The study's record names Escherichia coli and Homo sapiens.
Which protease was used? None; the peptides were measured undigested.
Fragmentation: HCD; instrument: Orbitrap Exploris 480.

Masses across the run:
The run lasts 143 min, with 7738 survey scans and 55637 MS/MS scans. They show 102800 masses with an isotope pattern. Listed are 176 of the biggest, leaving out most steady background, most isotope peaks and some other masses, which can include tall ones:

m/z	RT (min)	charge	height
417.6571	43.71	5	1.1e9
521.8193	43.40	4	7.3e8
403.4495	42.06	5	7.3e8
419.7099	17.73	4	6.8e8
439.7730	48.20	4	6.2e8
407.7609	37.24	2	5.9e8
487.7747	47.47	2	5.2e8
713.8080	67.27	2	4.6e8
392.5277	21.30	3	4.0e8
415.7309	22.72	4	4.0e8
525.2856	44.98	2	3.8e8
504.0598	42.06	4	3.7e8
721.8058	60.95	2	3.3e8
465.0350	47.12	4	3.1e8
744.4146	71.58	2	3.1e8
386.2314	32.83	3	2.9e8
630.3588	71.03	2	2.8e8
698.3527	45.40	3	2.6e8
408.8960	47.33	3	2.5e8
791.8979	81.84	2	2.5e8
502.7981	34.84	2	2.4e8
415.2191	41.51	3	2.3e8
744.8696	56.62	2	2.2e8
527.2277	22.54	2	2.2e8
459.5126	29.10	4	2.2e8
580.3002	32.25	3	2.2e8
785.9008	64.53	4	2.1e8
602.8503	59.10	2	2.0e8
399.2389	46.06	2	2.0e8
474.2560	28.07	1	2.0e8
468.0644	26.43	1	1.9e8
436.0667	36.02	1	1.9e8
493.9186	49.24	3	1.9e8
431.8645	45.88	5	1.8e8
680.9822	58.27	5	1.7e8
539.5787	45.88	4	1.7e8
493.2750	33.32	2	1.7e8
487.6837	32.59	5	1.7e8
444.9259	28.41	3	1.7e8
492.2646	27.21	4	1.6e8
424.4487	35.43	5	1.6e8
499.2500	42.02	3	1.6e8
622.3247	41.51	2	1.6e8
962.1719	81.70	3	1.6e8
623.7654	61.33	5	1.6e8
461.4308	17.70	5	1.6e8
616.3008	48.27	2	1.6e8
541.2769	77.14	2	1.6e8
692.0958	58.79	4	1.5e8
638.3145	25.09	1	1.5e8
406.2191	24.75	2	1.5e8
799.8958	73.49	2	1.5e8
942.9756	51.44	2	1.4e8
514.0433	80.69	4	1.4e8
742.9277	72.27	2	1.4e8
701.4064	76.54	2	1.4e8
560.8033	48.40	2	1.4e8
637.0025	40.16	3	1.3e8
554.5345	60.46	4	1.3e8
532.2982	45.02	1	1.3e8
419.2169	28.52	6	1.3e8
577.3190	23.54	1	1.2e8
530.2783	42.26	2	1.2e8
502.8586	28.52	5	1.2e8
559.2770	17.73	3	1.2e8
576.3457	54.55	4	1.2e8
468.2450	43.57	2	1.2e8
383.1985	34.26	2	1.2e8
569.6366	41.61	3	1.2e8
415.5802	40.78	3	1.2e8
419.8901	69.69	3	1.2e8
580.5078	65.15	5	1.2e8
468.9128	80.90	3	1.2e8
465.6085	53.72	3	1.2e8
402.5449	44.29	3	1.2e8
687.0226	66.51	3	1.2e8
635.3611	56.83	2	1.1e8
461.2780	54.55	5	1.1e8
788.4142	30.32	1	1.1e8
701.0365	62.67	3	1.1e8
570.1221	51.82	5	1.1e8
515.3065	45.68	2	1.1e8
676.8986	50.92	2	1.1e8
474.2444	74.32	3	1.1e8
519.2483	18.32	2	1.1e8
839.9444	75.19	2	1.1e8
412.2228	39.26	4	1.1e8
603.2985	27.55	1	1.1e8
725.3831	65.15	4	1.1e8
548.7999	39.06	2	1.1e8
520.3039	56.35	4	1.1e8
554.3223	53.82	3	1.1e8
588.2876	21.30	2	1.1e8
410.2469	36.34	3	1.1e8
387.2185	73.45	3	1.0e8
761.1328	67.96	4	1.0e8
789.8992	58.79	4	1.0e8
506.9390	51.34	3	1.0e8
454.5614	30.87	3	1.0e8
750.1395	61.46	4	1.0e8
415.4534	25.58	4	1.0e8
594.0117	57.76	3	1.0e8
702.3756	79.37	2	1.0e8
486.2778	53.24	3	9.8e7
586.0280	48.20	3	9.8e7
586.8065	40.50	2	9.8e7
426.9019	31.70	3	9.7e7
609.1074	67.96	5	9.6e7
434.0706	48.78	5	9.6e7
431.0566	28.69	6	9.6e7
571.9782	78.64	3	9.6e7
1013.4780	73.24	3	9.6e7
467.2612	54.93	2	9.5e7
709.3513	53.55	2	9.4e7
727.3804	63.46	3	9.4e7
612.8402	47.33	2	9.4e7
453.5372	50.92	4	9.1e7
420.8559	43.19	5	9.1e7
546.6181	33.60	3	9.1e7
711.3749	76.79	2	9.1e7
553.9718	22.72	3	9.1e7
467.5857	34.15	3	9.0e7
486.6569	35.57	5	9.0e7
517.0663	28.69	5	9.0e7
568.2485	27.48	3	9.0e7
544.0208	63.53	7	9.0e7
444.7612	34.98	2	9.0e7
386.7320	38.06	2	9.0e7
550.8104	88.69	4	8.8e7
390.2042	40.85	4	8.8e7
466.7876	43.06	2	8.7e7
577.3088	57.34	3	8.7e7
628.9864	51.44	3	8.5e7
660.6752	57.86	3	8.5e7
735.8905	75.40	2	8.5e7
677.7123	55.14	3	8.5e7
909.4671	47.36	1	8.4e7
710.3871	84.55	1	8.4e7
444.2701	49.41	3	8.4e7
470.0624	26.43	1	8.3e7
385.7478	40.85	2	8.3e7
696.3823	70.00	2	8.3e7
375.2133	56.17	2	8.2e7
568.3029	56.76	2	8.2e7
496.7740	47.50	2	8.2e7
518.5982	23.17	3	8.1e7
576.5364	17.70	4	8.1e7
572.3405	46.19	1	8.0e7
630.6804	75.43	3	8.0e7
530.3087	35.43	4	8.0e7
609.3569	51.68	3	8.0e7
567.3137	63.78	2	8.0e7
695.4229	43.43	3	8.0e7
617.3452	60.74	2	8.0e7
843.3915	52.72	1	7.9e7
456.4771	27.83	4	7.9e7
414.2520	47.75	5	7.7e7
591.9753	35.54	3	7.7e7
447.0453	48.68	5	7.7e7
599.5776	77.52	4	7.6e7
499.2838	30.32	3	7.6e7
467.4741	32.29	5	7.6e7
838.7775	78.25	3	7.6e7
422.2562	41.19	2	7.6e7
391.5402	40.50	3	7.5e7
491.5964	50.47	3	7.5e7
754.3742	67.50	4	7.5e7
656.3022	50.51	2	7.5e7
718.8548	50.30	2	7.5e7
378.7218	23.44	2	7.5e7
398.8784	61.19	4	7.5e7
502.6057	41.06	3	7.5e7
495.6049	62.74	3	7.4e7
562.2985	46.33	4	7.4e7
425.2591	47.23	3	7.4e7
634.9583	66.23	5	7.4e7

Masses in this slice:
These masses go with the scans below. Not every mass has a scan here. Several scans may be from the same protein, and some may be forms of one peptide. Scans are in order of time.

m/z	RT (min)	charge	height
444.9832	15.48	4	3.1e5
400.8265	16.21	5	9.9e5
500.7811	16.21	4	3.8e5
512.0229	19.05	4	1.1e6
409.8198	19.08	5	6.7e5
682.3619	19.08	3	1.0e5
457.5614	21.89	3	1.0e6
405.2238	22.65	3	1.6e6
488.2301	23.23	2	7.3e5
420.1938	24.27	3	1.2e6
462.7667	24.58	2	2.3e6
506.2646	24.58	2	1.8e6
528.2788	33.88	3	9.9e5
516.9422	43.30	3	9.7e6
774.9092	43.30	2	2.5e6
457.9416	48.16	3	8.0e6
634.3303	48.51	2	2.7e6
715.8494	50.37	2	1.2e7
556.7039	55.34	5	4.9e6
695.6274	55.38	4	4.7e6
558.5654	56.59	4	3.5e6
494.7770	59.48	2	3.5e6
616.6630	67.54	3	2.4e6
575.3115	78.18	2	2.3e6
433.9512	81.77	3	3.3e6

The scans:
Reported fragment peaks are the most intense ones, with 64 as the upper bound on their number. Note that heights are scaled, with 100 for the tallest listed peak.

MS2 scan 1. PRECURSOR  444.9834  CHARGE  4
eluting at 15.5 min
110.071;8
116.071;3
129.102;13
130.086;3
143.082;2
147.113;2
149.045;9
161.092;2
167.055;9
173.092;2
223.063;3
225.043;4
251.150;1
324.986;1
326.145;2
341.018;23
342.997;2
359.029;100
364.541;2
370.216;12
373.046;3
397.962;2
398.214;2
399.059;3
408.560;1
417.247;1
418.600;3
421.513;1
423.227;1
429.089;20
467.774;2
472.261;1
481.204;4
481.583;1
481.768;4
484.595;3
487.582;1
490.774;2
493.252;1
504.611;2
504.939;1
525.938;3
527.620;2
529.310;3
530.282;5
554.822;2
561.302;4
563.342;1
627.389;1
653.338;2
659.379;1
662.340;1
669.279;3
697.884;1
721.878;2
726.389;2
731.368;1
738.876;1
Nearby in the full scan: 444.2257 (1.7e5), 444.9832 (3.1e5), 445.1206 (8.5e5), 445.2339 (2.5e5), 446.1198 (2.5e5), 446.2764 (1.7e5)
Peak labels: 129.102 [y1-H2O], 370.216 [y9+++], 110.071 [H immonium], 530.282 [y13+++], 484.595 [y12+++], 130.086 [y1-NH3], 669.279 [b6], 147.113 [y1], 398.214 [y13++++ isotope], 161.092 [a2], 397.962 [y13++++], 726.389 [y12++], 554.822 [y9++], 326.145 [b3], 423.227 [y14++++], 408.560 [y10+++]
Best match: STHLDDARRQHIAEK
Confidence: 0.90
Not ruled out: n/a
Source protein: Protein Niban 2 (NIBAN2, Q96TA1)

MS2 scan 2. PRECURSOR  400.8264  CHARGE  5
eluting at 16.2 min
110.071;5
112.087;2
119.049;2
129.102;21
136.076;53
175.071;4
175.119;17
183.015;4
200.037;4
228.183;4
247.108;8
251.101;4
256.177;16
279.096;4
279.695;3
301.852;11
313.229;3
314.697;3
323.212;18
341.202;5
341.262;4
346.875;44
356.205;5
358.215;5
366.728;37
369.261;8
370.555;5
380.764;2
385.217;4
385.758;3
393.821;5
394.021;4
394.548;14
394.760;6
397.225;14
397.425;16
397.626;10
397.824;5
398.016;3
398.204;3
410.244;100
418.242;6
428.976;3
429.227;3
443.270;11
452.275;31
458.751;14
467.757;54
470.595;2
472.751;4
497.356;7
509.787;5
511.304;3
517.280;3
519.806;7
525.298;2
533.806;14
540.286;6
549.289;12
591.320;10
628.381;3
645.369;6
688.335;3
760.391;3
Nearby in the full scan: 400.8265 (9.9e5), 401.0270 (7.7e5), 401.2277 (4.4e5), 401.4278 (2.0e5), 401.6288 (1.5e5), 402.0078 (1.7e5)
Peak labels: 410.244 [y7++], 467.757 [y8++], 136.076 [Y immonium], 366.728 [y6++], 452.275 [b7++], 323.212 [y5++], 175.119 [y1], 397.425 [prec-NH3^5], 256.177 [b2], 397.225 [prec-H2O^5], 394.548 [b9+++], 458.751 [y8-H2O++], 533.806 [b8++], 549.289 [y9++], 301.852 [b7+++], 443.270 [b7-H2O++], 591.320 [b9++], 397.626 [prec-NH3^5 isotope], 369.261 [b3], 497.356 [b4], 394.760 [b6++], 540.286 [y9-H2O++], 356.205 [b8+++], 358.215 [y6-NH3++], 397.824 [prec-NH3^5 2nd isotope], 228.183 [a2], 251.101 [int. YD-CO], 279.096 [int. YD], 175.071 [int. SS], 385.758 [b6-H2O++], 313.229 [b5++], 688.335 [y11++], 314.697 [y5-NH3++], 279.695 [y4++], 525.298 [b8-NH3++], 112.087 [R-NH3 immonium]
Best match: RVLKKYDYDSSSVRKR
Confidence: 0.99
Not ruled out: n/a
Source protein: Protein Niban 2 (NIBAN2, Q96TA1)

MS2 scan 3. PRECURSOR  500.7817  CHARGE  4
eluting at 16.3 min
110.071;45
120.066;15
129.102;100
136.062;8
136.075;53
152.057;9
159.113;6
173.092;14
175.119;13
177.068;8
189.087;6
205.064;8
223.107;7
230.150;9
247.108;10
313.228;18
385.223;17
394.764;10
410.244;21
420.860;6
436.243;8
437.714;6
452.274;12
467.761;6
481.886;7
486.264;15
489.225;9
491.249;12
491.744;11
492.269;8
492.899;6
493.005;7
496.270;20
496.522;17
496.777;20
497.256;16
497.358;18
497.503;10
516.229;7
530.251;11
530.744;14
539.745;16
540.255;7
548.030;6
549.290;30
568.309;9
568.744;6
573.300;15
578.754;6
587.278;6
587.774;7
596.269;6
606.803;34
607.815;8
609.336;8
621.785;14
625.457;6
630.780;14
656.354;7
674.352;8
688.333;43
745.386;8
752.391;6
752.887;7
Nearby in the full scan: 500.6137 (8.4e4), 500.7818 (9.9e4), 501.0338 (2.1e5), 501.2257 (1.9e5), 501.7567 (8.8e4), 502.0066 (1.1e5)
Same neutral mass as scan 2, in a different charge state and at about the same time. The peaks in common include that scan's b5++, b6++, b7++, y1, y7++, y8++, y9++ and y11++.
Peak labels: 136.075 [Y immonium], 688.333 [y11++], 606.803 [y10++], 549.290 [y9++], 410.244 [y7++], 496.270 [prec-H2O++++], 497.358 [b4], 313.228 [b5++], 496.522 [prec-NH3++++], 175.119 [y1], 452.274 [b7++], 394.764 [b6++], 609.336 [b15+++], 752.887 [y12++ isotope], 752.391 [y12++], 467.761 [y8++], 625.457 [b5]
Best match: RVLKKYDYDSSSVRKR
Confidence: 0.90
Not ruled out: n/a
Source protein: Protein Niban 2 (NIBAN2, Q96TA1)

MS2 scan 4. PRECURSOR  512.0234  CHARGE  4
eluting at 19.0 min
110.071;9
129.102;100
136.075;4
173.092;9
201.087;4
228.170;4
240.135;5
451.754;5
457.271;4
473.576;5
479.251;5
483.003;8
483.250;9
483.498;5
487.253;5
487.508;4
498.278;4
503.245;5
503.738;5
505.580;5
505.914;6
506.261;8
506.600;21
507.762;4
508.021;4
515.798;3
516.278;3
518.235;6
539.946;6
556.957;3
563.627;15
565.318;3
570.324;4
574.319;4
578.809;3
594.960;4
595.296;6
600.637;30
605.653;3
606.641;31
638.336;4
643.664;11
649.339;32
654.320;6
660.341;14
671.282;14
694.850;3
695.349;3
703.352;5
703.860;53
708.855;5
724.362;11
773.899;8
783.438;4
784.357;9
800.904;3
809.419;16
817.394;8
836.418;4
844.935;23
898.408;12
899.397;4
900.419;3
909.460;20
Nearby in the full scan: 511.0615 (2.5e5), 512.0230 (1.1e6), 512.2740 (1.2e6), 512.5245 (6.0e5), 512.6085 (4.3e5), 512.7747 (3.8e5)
Peak labels: 649.339 [y16+++], 606.641 [y15+++], 844.935 [y14++], 909.460 [y15++], 809.419 [y13++], 563.627 [y14+++], 671.282 [y5], 660.341 [y10++], 898.408 [y7], 724.362 [y11++], 784.357 [y6], 110.071 [H immonium], 483.250 [y11+++], 173.092 [int. EA-CO], 773.899 [y12++], 518.235 [y8++], 539.946 [y13+++], 487.253 [y16++++], 201.087 [int. EA], 487.508 [y16++++ isotope], 836.418 [y14-NH3++], 507.762 [prec-NH3++++], 228.170 [b2], 136.075 [Y immonium], 565.318 [b14+++], 800.904 [y13-NH3++], 516.278 [y12+++]
Best match: VKEAAVQRKHNLYRDSM
Confidence: 0.99
Not ruled out: n/a
Source protein: Protein Niban 2 (NIBAN2, Q96TA1)

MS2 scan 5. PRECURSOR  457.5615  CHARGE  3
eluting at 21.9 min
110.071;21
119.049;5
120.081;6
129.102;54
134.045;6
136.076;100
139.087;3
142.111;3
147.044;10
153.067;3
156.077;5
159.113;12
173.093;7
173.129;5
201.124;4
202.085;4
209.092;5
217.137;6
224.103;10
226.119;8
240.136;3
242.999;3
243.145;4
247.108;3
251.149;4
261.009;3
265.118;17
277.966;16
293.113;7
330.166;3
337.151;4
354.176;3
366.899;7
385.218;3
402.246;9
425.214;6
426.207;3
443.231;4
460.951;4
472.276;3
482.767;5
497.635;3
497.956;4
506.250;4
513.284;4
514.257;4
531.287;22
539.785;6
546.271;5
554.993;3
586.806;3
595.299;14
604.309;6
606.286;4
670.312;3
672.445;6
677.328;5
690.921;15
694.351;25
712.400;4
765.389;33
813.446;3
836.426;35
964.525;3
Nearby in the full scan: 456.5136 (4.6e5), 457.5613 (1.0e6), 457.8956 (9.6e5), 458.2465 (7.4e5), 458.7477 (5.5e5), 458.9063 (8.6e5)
Peak labels: 136.076 [Y immonium], 836.426 [y7], 765.389 [y6], 694.351 [y5], 531.287 [y4], 265.118 [a2], 595.299 [y10-H2O++], 402.246 [y3], 293.113 [b2], 604.309 [y10++], 539.785 [y9++], 677.328 [b6], 482.767 [y8++], 514.257 [y4-NH3], 243.145 [int. NK], 606.286 [b5], 513.284 [y4-H2O], 964.525 [y8], 385.218 [y3-NH3], 330.166 [b6-H2O++]
Best match: YENKAAYERQV
Confidence: 0.99
Not ruled out: n/a
Source protein: Protein Niban 2 (NIBAN2, Q96TA1)

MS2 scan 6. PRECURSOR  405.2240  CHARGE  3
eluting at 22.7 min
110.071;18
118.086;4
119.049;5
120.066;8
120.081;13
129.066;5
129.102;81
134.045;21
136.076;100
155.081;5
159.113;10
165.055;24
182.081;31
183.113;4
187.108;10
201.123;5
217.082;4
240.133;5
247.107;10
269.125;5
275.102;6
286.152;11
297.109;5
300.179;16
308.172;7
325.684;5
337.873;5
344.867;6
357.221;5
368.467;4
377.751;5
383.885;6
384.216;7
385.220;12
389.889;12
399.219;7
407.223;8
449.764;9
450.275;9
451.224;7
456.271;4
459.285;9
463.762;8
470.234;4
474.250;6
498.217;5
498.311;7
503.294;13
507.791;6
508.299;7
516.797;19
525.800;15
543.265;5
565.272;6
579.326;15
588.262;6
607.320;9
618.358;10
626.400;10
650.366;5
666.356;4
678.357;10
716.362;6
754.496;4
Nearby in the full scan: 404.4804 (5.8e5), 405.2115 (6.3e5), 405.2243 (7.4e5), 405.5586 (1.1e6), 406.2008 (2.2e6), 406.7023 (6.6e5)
Peak labels: 136.076 [Y immonium], 182.081 [y1], 516.797 [b8++], 385.220 [b3], 286.152 [b2], 626.400 [b5], 450.275 [b7-H2O++], 459.285 [b7++], 399.219 [prec-H2O+++], 716.362 [y5], 507.791 [b8-H2O++], 588.262 [y4], 357.221 [a3], 297.109 [y2], 377.751 [b6++], 269.125 [b2-NH3], 754.496 [b6]
Best match: ERVLKKYDY
Confidence: 0.99
Not ruled out: n/a
Source protein: Protein Niban 2 (NIBAN2, Q96TA1)

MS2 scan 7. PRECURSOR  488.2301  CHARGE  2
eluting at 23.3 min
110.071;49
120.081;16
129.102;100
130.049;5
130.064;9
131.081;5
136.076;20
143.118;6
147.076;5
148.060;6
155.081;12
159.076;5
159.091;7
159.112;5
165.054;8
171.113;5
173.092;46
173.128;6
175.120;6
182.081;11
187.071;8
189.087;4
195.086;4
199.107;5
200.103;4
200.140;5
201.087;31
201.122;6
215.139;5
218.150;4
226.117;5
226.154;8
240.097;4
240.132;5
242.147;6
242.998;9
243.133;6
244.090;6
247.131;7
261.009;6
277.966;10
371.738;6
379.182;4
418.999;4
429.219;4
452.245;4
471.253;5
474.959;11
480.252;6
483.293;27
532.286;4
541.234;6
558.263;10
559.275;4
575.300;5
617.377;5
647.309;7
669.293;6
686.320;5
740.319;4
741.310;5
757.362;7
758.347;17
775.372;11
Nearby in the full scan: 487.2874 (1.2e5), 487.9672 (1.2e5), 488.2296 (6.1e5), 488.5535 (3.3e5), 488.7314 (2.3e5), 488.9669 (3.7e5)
Peak labels: 173.092 [a2], 201.087 [b2], 758.347 [b6], 775.372 [y6], 558.263 [int. QDKW], 647.309 [y5], 757.362 [y6-H2O], 159.091 [W immonium], 379.182 [y6-H2O++], 200.103 [y2-H2O], 532.286 [y4]
Best match: AEQDKWQA
Confidence: 0.99
Not ruled out: n/a
Source protein: Protein Niban 2 (NIBAN2, Q96TA1)

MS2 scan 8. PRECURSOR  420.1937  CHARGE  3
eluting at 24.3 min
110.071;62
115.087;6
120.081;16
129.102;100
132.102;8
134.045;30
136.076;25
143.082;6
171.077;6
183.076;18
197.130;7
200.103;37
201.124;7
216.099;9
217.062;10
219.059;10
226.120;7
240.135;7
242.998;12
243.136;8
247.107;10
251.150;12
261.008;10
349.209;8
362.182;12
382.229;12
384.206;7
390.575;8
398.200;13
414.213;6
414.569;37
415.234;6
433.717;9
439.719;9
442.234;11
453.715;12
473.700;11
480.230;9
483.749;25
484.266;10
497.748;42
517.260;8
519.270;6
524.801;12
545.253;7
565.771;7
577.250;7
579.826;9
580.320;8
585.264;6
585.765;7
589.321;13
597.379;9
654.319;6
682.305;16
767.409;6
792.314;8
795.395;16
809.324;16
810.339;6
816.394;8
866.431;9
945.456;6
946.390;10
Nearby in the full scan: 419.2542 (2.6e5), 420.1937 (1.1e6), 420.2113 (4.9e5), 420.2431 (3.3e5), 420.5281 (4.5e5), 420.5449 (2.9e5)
Peak labels: 110.071 [H immonium], 497.748 [b8++], 200.103 [b2], 134.045 [y1], 183.076 [b2-NH3], 809.324 [y6], 473.700 [y7++], 946.390 [y7], 866.431 [b7], 433.717 [b7++], 585.765 [y9-H2O++ isotope], 545.253 [int. MREQ], 585.264 [y9-H2O++]
Best match: AQIHMREQMD
Confidence: 0.99
Not ruled out: n/a
Source protein: Protein Niban 2 (NIBAN2, Q96TA1)

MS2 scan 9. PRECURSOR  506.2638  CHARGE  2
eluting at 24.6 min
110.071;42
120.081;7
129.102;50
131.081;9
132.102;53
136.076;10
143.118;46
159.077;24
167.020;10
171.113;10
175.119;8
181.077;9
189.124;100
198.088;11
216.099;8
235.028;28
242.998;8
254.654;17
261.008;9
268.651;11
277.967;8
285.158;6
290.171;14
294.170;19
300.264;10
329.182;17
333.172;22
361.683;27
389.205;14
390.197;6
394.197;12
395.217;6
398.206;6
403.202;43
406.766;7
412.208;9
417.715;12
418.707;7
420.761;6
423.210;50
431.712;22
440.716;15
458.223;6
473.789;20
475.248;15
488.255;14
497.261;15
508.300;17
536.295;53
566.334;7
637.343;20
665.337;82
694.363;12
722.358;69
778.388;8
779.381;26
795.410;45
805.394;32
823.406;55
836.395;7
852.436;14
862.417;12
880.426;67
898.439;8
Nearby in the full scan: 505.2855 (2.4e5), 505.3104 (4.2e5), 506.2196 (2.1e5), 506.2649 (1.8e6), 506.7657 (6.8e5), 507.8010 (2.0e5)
Peak labels: 189.124 [y2], 665.337 [b5], 722.358 [b6], 880.426 [b8], 823.406 [b7], 536.295 [b4], 132.102 [y1], 423.210 [b3], 795.410 [a7], 403.202 [b7-H2O++], 110.071 [H immonium], 805.394 [b7-H2O], 361.683 [b6++], 159.077 [int. GT], 431.712 [b8-H2O++], 333.172 [b5++], 637.343 [a5], 294.170 [b2], 508.300 [a4], 329.182 [y4-H2O], 440.716 [b8++], 497.261 [prec-H2O++], 852.436 [a8], 290.171 [y3], 694.363 [a6], 862.417 [b8-H2O], 268.651 [b4++], 198.088 [int. GTG-H2O], 171.113 [y2-H2O], 412.208 [b7++], 131.081 [int. GT-CO], 216.099 [int. GTG], 458.223 [y5-H2O], 395.217 [a3]
Best match: RHEIEGTGL
Confidence: 0.99
Not ruled out: n/a
Source protein: Protein Niban 2 (NIBAN2, Q96TA1)

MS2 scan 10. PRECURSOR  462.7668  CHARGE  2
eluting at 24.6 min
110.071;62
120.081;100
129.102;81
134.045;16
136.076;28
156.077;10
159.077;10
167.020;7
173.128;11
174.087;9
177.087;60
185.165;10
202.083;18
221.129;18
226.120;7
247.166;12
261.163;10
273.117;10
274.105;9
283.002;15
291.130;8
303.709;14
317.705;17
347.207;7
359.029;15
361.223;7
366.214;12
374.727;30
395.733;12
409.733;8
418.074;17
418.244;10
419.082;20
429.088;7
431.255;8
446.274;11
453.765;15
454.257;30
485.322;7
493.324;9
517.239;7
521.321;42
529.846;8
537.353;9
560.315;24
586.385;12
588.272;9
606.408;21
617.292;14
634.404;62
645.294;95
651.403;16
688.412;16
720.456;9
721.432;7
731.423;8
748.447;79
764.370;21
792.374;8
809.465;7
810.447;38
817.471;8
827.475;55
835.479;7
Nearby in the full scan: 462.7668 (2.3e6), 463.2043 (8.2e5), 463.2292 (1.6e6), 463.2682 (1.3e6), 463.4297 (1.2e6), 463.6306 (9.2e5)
Peak labels: 748.447 [b7], 634.404 [b6], 177.087 [y2], 827.475 [y8], 521.321 [b5], 810.447 [y8-NH3], 374.727 [b7++], 454.257 [prec-NH3++], 606.408 [a6], 317.705 [b6++], 453.765 [prec-H2O++], 366.214 [b7-NH3++], 261.163 [b5++], 273.117 [y3-H2O], 159.077 [y2-H2O], 418.244 [b8++], 493.324 [a5], 720.456 [a7], 274.105 [y3-NH3], 537.353 [int. PRAVI], 731.423 [b7-NH3], 291.130 [y3], 409.733 [b8-NH3++], 817.471 [b8-H2O], 809.465 [y8-H2O], 835.479 [b8]
Best match: PPRAVINSA
Confidence: 0.99
Not ruled out: n/a
Source protein: Protein Niban 2 (NIBAN2, Q96TA1)

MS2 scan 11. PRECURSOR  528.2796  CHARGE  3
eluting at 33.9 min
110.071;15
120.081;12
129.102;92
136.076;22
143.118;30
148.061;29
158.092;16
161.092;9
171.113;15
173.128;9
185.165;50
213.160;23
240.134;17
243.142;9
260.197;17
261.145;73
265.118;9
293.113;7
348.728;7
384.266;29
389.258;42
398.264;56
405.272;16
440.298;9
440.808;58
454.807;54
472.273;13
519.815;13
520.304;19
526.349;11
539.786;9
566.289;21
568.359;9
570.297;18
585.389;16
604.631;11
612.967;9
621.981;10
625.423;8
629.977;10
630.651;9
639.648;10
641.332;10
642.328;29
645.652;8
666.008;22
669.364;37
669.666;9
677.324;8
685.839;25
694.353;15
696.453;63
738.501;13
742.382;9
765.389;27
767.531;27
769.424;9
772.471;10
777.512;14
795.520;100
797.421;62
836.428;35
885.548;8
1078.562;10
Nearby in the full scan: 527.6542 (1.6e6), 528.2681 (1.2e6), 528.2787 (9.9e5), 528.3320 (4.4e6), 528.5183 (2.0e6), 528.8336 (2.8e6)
Compared with scan 5, the neutral mass is about 212.15 Da heavier. Shared peaks include scan 5's y5, y6, y7 and y9++.
Peak labels: 185.165 [a2], 836.428 [y7], 765.389 [y6], 685.839 [y11++], 213.160 [b2], 136.076 [Y immonium], 694.353 [y5], 1078.562 [y9], 742.382 [y12++], 539.786 [y9++], 677.324 [y5-NH3]
Best match: VLYENKAAYERQV
Confidence: 0.99
Not ruled out: n/a
Source protein: Protein Niban 2 (NIBAN2, Q96TA1)

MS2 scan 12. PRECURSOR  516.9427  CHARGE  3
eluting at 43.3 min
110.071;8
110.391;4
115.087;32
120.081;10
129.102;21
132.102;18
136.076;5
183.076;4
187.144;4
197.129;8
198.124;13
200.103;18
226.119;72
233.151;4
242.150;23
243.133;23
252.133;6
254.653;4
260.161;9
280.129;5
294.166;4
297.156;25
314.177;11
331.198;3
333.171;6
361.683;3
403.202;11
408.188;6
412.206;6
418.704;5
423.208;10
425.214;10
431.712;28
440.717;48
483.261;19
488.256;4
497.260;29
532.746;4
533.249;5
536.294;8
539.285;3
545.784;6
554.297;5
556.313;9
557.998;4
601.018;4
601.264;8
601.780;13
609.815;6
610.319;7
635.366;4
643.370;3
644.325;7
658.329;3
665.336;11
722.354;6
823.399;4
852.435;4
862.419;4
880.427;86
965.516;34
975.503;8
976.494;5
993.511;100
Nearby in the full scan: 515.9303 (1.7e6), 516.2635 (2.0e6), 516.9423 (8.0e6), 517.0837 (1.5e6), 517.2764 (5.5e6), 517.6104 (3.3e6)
Compared with scan 9, this peptide measures about 537.29 Da heavier. The peaks in common include that scan's b5++, b6, b6++, b7, b7++, b8, b8++ and y1.
Peak labels: 993.511 [b9], 880.427 [b8], 226.119 [int. PQ], 440.717 [b8++], 965.516 [a9], 497.260 [b9++], 431.712 [b8-H2O++], 297.156 [int. PQA], 242.150 [y2-H2O], 243.133 [y2-NH3], 132.102 [y1], 200.103 [int. QA], 198.124 [int. PQ-CO], 665.336 [b5], 403.202 [b7-H2O++], 425.214 [int. PQAQ], 423.208 [b3], 260.161 [y2], 556.313 [y5], 536.294 [b4], 110.071 [H immonium], 975.503 [b9-H2O], 610.319 [b11++ isotope], 609.815 [b11++], 412.206 [b7++], 722.354 [b6], 333.171 [b5++], 545.784 [b10++], 976.494 [b9-NH3], 862.419 [b8-H2O], 488.256 [b9-H2O++], 823.399 [b7], 852.435 [a8], 294.166 [b2], 331.198 [y3], 539.285 [y5-NH3], 361.683 [b6++]
Best match: RHEIEGTGLPQAQL
Confidence: 0.99
Not ruled out: n/a
Source protein: Protein Niban 2 (NIBAN2, Q96TA1)

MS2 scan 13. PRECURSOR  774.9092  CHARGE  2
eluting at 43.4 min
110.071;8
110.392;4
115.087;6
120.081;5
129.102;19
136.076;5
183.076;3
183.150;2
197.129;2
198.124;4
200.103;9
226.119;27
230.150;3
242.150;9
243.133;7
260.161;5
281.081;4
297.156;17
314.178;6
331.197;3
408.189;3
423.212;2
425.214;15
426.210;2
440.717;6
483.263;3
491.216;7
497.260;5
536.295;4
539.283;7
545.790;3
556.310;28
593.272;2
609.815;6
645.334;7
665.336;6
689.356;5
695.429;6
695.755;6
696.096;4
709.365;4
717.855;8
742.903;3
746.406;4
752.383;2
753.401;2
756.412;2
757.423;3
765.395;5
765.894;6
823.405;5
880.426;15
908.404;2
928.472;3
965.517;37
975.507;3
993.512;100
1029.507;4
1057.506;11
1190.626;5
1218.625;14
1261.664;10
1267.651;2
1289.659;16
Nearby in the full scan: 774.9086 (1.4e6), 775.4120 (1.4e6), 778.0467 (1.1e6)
Same neutral mass as scan 12, in a different charge state and at about the same time. Recurring here: scan 12's b8++, b9, b9++, b10++, b11++, y2, y3 and y5.
Peak labels: 993.512 [b9], 965.517 [a9], 556.310 [y5], 226.119 [int. PQ], 297.156 [int. PQA], 1289.659 [b12], 880.426 [b8], 425.214 [int. PQAQ], 1218.625 [b11], 1261.664 [a12], 242.150 [y2-H2O], 200.103 [int. QA], 110.071 [H immonium], 539.283 [y5-NH3], 243.133 [y2-NH3], 645.334 [b12++], 609.815 [b11++], 665.336 [b5], 440.717 [b8++], 260.161 [y2], 497.260 [b9++], 823.405 [b7], 1190.626 [a11], 709.365 [b13++], 198.124 [int. PQ-CO], 536.295 [b4], 331.197 [y3], 975.507 [b9-H2O], 545.790 [b10++], 423.212 [b3]
Best match: RHEIEGTGLPQAQL
Confidence: 0.99
Not ruled out: n/a
Source protein: Protein Niban 2 (NIBAN2, Q96TA1)

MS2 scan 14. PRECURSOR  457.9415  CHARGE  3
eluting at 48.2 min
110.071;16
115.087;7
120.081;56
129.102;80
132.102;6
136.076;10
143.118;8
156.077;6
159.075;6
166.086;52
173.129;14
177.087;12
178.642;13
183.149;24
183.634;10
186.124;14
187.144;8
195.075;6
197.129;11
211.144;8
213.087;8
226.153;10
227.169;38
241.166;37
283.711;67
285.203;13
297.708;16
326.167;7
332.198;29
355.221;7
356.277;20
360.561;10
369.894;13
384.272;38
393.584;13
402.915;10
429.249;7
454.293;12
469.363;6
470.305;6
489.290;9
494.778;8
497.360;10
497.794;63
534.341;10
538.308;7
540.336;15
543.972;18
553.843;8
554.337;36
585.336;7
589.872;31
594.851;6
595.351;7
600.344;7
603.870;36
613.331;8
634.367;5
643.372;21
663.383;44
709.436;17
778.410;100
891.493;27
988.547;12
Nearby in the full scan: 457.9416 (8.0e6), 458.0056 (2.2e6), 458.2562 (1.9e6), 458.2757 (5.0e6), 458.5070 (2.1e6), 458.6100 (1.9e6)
Peak labels: 778.410 [y6], 497.794 [b8++], 120.081 [F immonium], 166.086 [y1], 663.383 [y5], 384.272 [b3], 241.166 [b4++], 554.337 [b9++], 603.870 [b10++], 332.198 [y5++], 891.493 [y7], 183.149 [int. PL-CO], 356.277 [a3], 709.436 [b6], 297.708 [b5++], 285.203 [b2], 988.547 [y8], 197.129 [int. VP], 534.341 [y4], 183.634 [b3-H2O++], 494.778 [y8++], 211.144 [int. PL], 355.221 [b6++], 595.351 [b10-NH3++]
Best match: RKVPLDERIVF
Confidence: 0.99
Not ruled out: n/a
Source protein: Protein Niban 2 (NIBAN2, Q96TA1)

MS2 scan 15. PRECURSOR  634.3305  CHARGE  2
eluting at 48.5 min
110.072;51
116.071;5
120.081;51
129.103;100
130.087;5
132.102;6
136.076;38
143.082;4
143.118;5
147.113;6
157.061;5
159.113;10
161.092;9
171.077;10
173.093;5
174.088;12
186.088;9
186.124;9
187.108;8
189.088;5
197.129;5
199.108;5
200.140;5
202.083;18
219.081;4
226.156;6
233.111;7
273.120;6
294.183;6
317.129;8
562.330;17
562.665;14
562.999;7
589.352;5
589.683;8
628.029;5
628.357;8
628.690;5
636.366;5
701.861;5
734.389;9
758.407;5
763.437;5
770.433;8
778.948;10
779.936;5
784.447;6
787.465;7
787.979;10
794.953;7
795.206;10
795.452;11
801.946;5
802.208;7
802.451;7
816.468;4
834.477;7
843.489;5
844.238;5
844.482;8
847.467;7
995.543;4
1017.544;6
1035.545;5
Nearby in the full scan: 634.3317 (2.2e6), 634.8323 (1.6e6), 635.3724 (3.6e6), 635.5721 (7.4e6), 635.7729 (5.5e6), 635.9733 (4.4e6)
Peak labels: 136.076 [Y immonium], 202.083 [b2], 174.088 [a2], 734.389 [b7], 233.111 [y2], 847.467 [b8], 1017.544 [b10-H2O], 273.120 [b3], 1035.545 [b10], 995.543 [y9]
Best match: NSAGYKILTSVD
Confidence: 0.90
Not ruled out: n/a
Source protein: Protein Niban 2 (NIBAN2, Q96TA1)

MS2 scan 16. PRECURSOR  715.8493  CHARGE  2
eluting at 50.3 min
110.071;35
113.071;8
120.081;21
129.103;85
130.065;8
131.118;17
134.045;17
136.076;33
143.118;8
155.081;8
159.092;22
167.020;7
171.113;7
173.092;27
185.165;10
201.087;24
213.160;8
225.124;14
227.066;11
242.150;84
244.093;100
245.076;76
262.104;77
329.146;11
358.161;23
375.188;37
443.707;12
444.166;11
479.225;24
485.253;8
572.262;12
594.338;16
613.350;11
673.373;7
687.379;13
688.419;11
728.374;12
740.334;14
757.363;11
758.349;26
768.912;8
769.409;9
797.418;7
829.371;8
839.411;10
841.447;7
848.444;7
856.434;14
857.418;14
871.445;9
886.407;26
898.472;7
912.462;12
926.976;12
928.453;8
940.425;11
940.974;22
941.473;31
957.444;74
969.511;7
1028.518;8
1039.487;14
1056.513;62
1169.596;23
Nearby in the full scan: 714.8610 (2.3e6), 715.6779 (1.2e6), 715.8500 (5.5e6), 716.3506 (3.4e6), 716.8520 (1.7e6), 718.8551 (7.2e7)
Peak labels: 244.093 [y2-H2O], 242.150 [int. LQ], 262.104 [y2], 245.076 [y2-NH3], 957.444 [b8], 1056.513 [b9], 375.188 [y3], 173.092 [a2], 886.407 [b7], 758.349 [b6], 479.225 [b8++], 201.087 [b2], 358.161 [y3-NH3], 1169.596 [b10], 159.092 [W immonium], 134.045 [y1], 1039.487 [b9-NH3], 740.334 [b6-H2O], 443.707 [b7++], 940.425 [b8-NH3], 329.146 [b3], 185.165 [int. VL-CO], 213.160 [int. VL], 485.253 [int. WQAV], 143.118 [int. AV-CO], 1028.518 [a9], 171.113 [int. AV], 969.511 [y8-H2O]
Best match: AEQDKWQAVLQD
Confidence: 0.99
Not ruled out: n/a
Source protein: Protein Niban 2 (NIBAN2, Q96TA1)

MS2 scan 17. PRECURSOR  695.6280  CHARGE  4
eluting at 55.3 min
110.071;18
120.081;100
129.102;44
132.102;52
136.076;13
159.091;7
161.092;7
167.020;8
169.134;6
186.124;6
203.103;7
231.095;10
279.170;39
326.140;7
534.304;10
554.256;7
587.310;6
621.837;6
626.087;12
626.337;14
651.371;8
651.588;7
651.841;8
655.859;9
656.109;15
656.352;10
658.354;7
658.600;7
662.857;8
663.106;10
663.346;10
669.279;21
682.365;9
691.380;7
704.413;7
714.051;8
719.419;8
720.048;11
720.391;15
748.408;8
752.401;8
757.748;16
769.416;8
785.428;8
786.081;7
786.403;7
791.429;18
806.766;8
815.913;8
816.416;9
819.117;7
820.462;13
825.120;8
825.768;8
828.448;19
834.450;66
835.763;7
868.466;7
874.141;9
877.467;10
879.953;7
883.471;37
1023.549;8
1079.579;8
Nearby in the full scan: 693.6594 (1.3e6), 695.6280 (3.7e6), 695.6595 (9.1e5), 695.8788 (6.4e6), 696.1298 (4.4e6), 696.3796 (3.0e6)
Against scan 1, the neutral mass is about 1002.58 Da heavier. Recurring here: that scan's b3 and b6. Moved by the same mass, divided by the ion's charge: that scan's y9+++ to 704.413 (y18+++ here).
Peak labels: 120.081 [F immonium], 834.450 [b22+++], 132.102 [y1], 279.170 [y2], 883.471 [b23+++], 669.279 [b6], 110.071 [H immonium], 791.429 [b21+++], 757.748 [b20+++], 720.048 [b19+++], 816.416 [b14++ isotope], 682.365 [b18+++], 815.913 [b14++], 1079.579 [b19++], 879.953 [b15++], 691.380 [prec-NH3++++], 554.256 [b5], 326.140 [b3], 704.413 [y18+++], 161.092 [a2], 186.124 [int. GK]
Best match: STHLDDARRQHIAEKTGKILTEFL
Confidence: 0.90
Not ruled out: n/a
Source protein: Protein Niban 2 (NIBAN2, Q96TA1)

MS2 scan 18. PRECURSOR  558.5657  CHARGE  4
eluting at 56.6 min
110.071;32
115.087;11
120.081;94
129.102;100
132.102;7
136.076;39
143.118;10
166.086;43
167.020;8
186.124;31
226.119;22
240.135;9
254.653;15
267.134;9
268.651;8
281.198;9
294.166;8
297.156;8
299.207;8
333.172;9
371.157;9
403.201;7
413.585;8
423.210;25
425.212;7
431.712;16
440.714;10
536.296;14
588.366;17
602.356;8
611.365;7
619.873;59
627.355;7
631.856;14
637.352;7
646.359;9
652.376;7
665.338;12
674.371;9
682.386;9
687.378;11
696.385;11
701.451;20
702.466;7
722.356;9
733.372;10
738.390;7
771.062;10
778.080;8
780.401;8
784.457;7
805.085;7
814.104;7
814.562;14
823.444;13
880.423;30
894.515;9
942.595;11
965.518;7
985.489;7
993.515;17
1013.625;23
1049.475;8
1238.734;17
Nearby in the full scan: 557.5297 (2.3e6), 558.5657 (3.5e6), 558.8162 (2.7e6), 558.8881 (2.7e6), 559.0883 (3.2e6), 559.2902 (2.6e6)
Compared with scan 12, the neutral mass is about 682.43 Da heavier. Shared peaks include that scan's b3, b4, b5, b5++, b6, b8, b8++ and b9. Shifted by that mass: scan 12's y2 to 942.595 (y7 here), y3 to 1013.625 (y8 here), y5 to 1238.734 (y10 here).
Peak labels: 619.873 [y10++], 110.071 [H immonium], 880.423 [b8], 423.210 [b3], 1013.625 [y8], 701.451 [y5], 588.366 [y4], 1238.734 [y10], 993.515 [b9], 431.712 [b8-H2O++], 536.296 [b4], 665.338 [b5], 942.595 [y7], 440.714 [b8++], 722.356 [b6], 333.172 [b5++], 297.156 [int. PQA], 413.585 [y10+++], 294.166 [b2], 268.651 [b4++], 611.365 [y10-NH3++], 425.212 [int. PQAQ], 965.518 [a9], 403.201 [b7-H2O++]
Best match: RHEIEGTGLPQAQLLWRKV
Confidence: 0.99
Not ruled out: n/a
Source protein: Protein Niban 2 (NIBAN2, Q96TA1)

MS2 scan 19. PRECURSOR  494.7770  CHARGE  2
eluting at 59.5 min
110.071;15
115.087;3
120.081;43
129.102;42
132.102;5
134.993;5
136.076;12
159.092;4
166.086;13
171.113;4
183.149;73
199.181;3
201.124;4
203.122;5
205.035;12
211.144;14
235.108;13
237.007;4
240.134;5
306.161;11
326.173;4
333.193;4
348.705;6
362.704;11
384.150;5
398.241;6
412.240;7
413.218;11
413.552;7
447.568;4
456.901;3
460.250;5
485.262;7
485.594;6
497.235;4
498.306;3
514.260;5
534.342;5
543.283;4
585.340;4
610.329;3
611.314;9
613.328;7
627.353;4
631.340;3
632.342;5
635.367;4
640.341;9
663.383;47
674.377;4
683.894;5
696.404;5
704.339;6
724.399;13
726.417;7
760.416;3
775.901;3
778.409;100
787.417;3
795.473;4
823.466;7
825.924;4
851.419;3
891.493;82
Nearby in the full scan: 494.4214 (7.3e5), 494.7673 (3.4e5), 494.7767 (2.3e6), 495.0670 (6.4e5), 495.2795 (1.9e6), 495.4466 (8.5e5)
Compared with scan 14, the neutral mass is about 383.26 Da lighter. The peaks in common include that scan's y1, y4, y5, y6 and y7. Shifted by that mass, divided by the ion's charge: that scan's b6 to 326.173 (b3 here), b8++ to 306.161 (b5++ here), b9++ to 362.704 (b6++ here), b10++ to 412.240 (b7++ here).
Peak labels: 778.409 [y6], 891.493 [y7], 183.149 [a2], 663.383 [y5], 120.081 [F immonium], 211.144 [b2], 166.086 [y1], 724.399 [b6], 362.704 [b6++], 306.161 [b5++], 611.314 [b5], 412.240 [b7++], 823.466 [b7], 534.342 [y4], 514.260 [int. LDER], 696.404 [a6], 326.173 [b3], 795.473 [a7], 498.306 [int. ERIV]
Best match: PLDERIVF
Confidence: 0.99
Not ruled out: n/a
Source protein: Protein Niban 2 (NIBAN2, Q96TA1)

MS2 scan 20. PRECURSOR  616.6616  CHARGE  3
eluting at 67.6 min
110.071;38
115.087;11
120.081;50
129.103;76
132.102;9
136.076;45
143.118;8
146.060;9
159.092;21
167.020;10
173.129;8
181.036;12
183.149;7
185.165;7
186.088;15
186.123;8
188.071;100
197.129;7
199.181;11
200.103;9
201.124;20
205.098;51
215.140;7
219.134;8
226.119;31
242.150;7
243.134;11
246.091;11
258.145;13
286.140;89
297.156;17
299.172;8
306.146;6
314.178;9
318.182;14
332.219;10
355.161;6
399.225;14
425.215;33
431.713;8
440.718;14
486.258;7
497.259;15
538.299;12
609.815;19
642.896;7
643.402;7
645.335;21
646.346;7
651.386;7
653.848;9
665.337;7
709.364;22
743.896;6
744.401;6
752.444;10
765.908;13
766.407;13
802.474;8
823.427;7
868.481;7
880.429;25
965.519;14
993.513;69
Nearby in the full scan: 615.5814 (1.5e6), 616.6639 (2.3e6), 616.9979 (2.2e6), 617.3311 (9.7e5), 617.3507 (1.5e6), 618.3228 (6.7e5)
Relative to scan 12, this peptide measures about 299.16 Da heavier. Recurring here: that scan's b5, b8, b8++, b9, b9++ and b11++.
Peak labels: 993.513 [b9], 205.098 [y1], 110.071 [H immonium], 425.215 [int. PQAQ], 880.429 [b8], 709.364 [b13++], 159.092 [W immonium], 645.335 [b12++], 609.815 [b11++], 297.156 [int. PQA], 497.259 [b9++], 318.182 [y2], 965.519 [a9], 440.718 [b8++], 766.407 [b14++ isotope], 765.908 [b14++], 538.299 [int. PQAQL], 431.713 [b8-H2O++], 665.337 [b5], 651.386 [int. PQAQLL]
Best match: RHEIEGTGLPQAQLLW
Confidence: 0.99
Not ruled out: n/a
Source protein: Protein Niban 2 (NIBAN2, Q96TA1)

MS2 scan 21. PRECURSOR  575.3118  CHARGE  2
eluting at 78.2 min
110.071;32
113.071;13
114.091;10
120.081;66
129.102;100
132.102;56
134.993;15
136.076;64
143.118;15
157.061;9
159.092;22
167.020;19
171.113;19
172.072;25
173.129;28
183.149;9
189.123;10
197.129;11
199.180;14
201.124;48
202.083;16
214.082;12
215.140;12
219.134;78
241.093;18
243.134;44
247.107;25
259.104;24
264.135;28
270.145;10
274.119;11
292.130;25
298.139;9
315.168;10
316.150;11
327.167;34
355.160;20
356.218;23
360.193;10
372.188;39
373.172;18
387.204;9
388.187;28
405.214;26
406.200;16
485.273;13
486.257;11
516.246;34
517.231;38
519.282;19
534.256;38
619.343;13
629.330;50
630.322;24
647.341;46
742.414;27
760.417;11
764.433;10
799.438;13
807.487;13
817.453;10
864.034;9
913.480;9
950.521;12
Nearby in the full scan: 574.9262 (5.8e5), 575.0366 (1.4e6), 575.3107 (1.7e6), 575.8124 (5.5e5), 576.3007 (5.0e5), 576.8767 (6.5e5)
Peak labels: 219.134 [y2], 136.076 [Y immonium], 132.102 [y1], 629.330 [b5-H2O], 201.124 [y2-H2O], 647.341 [b5], 243.134 [int. LE], 372.188 [y4-H2O], 534.256 [b4], 517.231 [b4-NH3], 516.246 [b4-H2O], 388.187 [b3-NH3], 264.135 [a2], 742.414 [b6-H2O], 405.214 [b3], 292.130 [b2], 172.072 [int. GN], 259.104 [int. GNS], 356.218 [int. LEL], 171.113 [int. IG], 519.282 [int. YLEL], 241.093 [int. GNS-H2O], 373.172 [y4-NH3], 202.083 [int. NS], 406.200 [int. YLE], 143.118 [int. IG-CO], 619.343 [a5], 485.273 [y5-H2O], 799.438 [b7-H2O], 215.140 [int. LE-CO], 760.417 [b6], 274.119 [b2-H2O], 486.257 [y5-NH3], 316.150 [y3-NH3], 817.453 [b7], 315.168 [y3-H2O], 114.091 [y1-H2O], 387.204 [b3-H2O], 913.480 [b8-H2O]
Best match: QYLELIGNSL
Confidence: 0.99
Not ruled out: n/a
Source protein: Protein Niban 2 (NIBAN2, Q96TA1)

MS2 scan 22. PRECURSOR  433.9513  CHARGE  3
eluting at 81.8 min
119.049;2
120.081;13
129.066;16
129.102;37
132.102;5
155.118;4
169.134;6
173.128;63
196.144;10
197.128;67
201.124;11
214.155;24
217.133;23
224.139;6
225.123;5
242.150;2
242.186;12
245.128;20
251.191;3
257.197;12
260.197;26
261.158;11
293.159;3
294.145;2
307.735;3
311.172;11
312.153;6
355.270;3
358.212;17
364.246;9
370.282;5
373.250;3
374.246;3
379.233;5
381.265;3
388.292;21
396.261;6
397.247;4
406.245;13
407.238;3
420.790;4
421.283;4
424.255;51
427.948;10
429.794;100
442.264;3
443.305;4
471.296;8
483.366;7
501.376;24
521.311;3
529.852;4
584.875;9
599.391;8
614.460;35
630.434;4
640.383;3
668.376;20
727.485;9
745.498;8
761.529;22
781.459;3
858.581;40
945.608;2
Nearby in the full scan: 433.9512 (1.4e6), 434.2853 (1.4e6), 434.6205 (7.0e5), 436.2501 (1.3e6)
Peak labels: 429.794 [y7++], 173.128 [int. IS-CO], 424.255 [b4-H2O], 858.581 [y7], 614.460 [y5], 260.197 [y2], 501.376 [y4], 214.155 [a2], 217.133 [int. PF-CO], 761.529 [y6], 388.292 [y3], 668.376 [b6-H2O], 245.128 [int. PF], 358.212 [int. IPF], 120.081 [F immonium], 242.186 [y2-H2O], 257.197 [int. KK], 261.158 [int. FL], 201.124 [int. IS], 311.172 [b3-H2O], 427.948 [prec-H2O+++], 727.485 [int. PFLLKK], 584.875 [b10++], 599.391 [int. PFLLK], 471.296 [int. IPFL], 483.366 [y4-H2O], 224.139 [b2-H2O], 312.153 [b3-NH3], 225.123 [b2-NH3], 132.102 [y1], 370.282 [y3-H2O], 529.852 [y9++], 421.283 [y7-NH3++], 781.459 [b7-H2O], 521.311 [b5-H2O], 307.735 [y5++], 442.264 [b4], 374.246 [int. FLL], 251.191 [y4++], 381.265 [y6++], 355.270 [int. LLK], 242.150 [b2]
Best match: QISIPFLLKKL
Confidence: 0.99
Not ruled out: n/a
Source protein: Protein Niban 2 (NIBAN2, Q96TA1)

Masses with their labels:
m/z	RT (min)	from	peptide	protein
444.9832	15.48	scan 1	STHLDDARRQHIAEK	NIBAN2
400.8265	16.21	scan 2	RVLKKYDYDSSSVRKR	NIBAN2
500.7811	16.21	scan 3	RVLKKYDYDSSSVRKR	NIBAN2
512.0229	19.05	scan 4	VKEAAVQRKHNLYRDSM	NIBAN2
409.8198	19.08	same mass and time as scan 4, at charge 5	VKEAAVQRKHNLYRDSM	NIBAN2
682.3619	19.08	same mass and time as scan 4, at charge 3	VKEAAVQRKHNLYRDSM	NIBAN2
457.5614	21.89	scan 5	YENKAAYERQV	NIBAN2
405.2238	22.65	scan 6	ERVLKKYDY	NIBAN2
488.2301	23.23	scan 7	AEQDKWQA	NIBAN2
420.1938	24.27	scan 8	AQIHMREQMD	NIBAN2
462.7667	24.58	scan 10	PPRAVINSA	NIBAN2
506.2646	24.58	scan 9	RHEIEGTGL	NIBAN2
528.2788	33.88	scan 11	VLYENKAAYERQV	NIBAN2
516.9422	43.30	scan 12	RHEIEGTGLPQAQL	NIBAN2
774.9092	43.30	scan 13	RHEIEGTGLPQAQL	NIBAN2
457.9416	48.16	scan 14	RKVPLDERIVF	NIBAN2
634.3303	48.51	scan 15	NSAGYKILTSVD	NIBAN2
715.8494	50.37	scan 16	AEQDKWQAVLQD	NIBAN2
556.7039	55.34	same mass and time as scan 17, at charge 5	STHLDDARRQHIAEKTGKILTEFL	NIBAN2
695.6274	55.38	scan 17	STHLDDARRQHIAEKTGKILTEFL	NIBAN2
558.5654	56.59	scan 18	RHEIEGTGLPQAQLLWRKV	NIBAN2
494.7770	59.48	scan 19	PLDERIVF	NIBAN2
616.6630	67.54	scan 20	RHEIEGTGLPQAQLLW	NIBAN2
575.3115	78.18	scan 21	QYLELIGNSL	NIBAN2
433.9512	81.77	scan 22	QISIPFLLKKL	NIBAN2

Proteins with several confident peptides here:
- Scans 1, 2, 3, 4, 5, 6, 7, 8, 9, 10, 11, 12, 13, 14, 15, 16, 17, 18, 19, 20, 21 and 22: 20 peptides of Protein Niban 2 (NIBAN2, Q96TA1). These scans cover residues 6-29, 45-71, 99-139, 178-189, 433-442, 474-490, 498-508 and 553-569 of its 746 residues.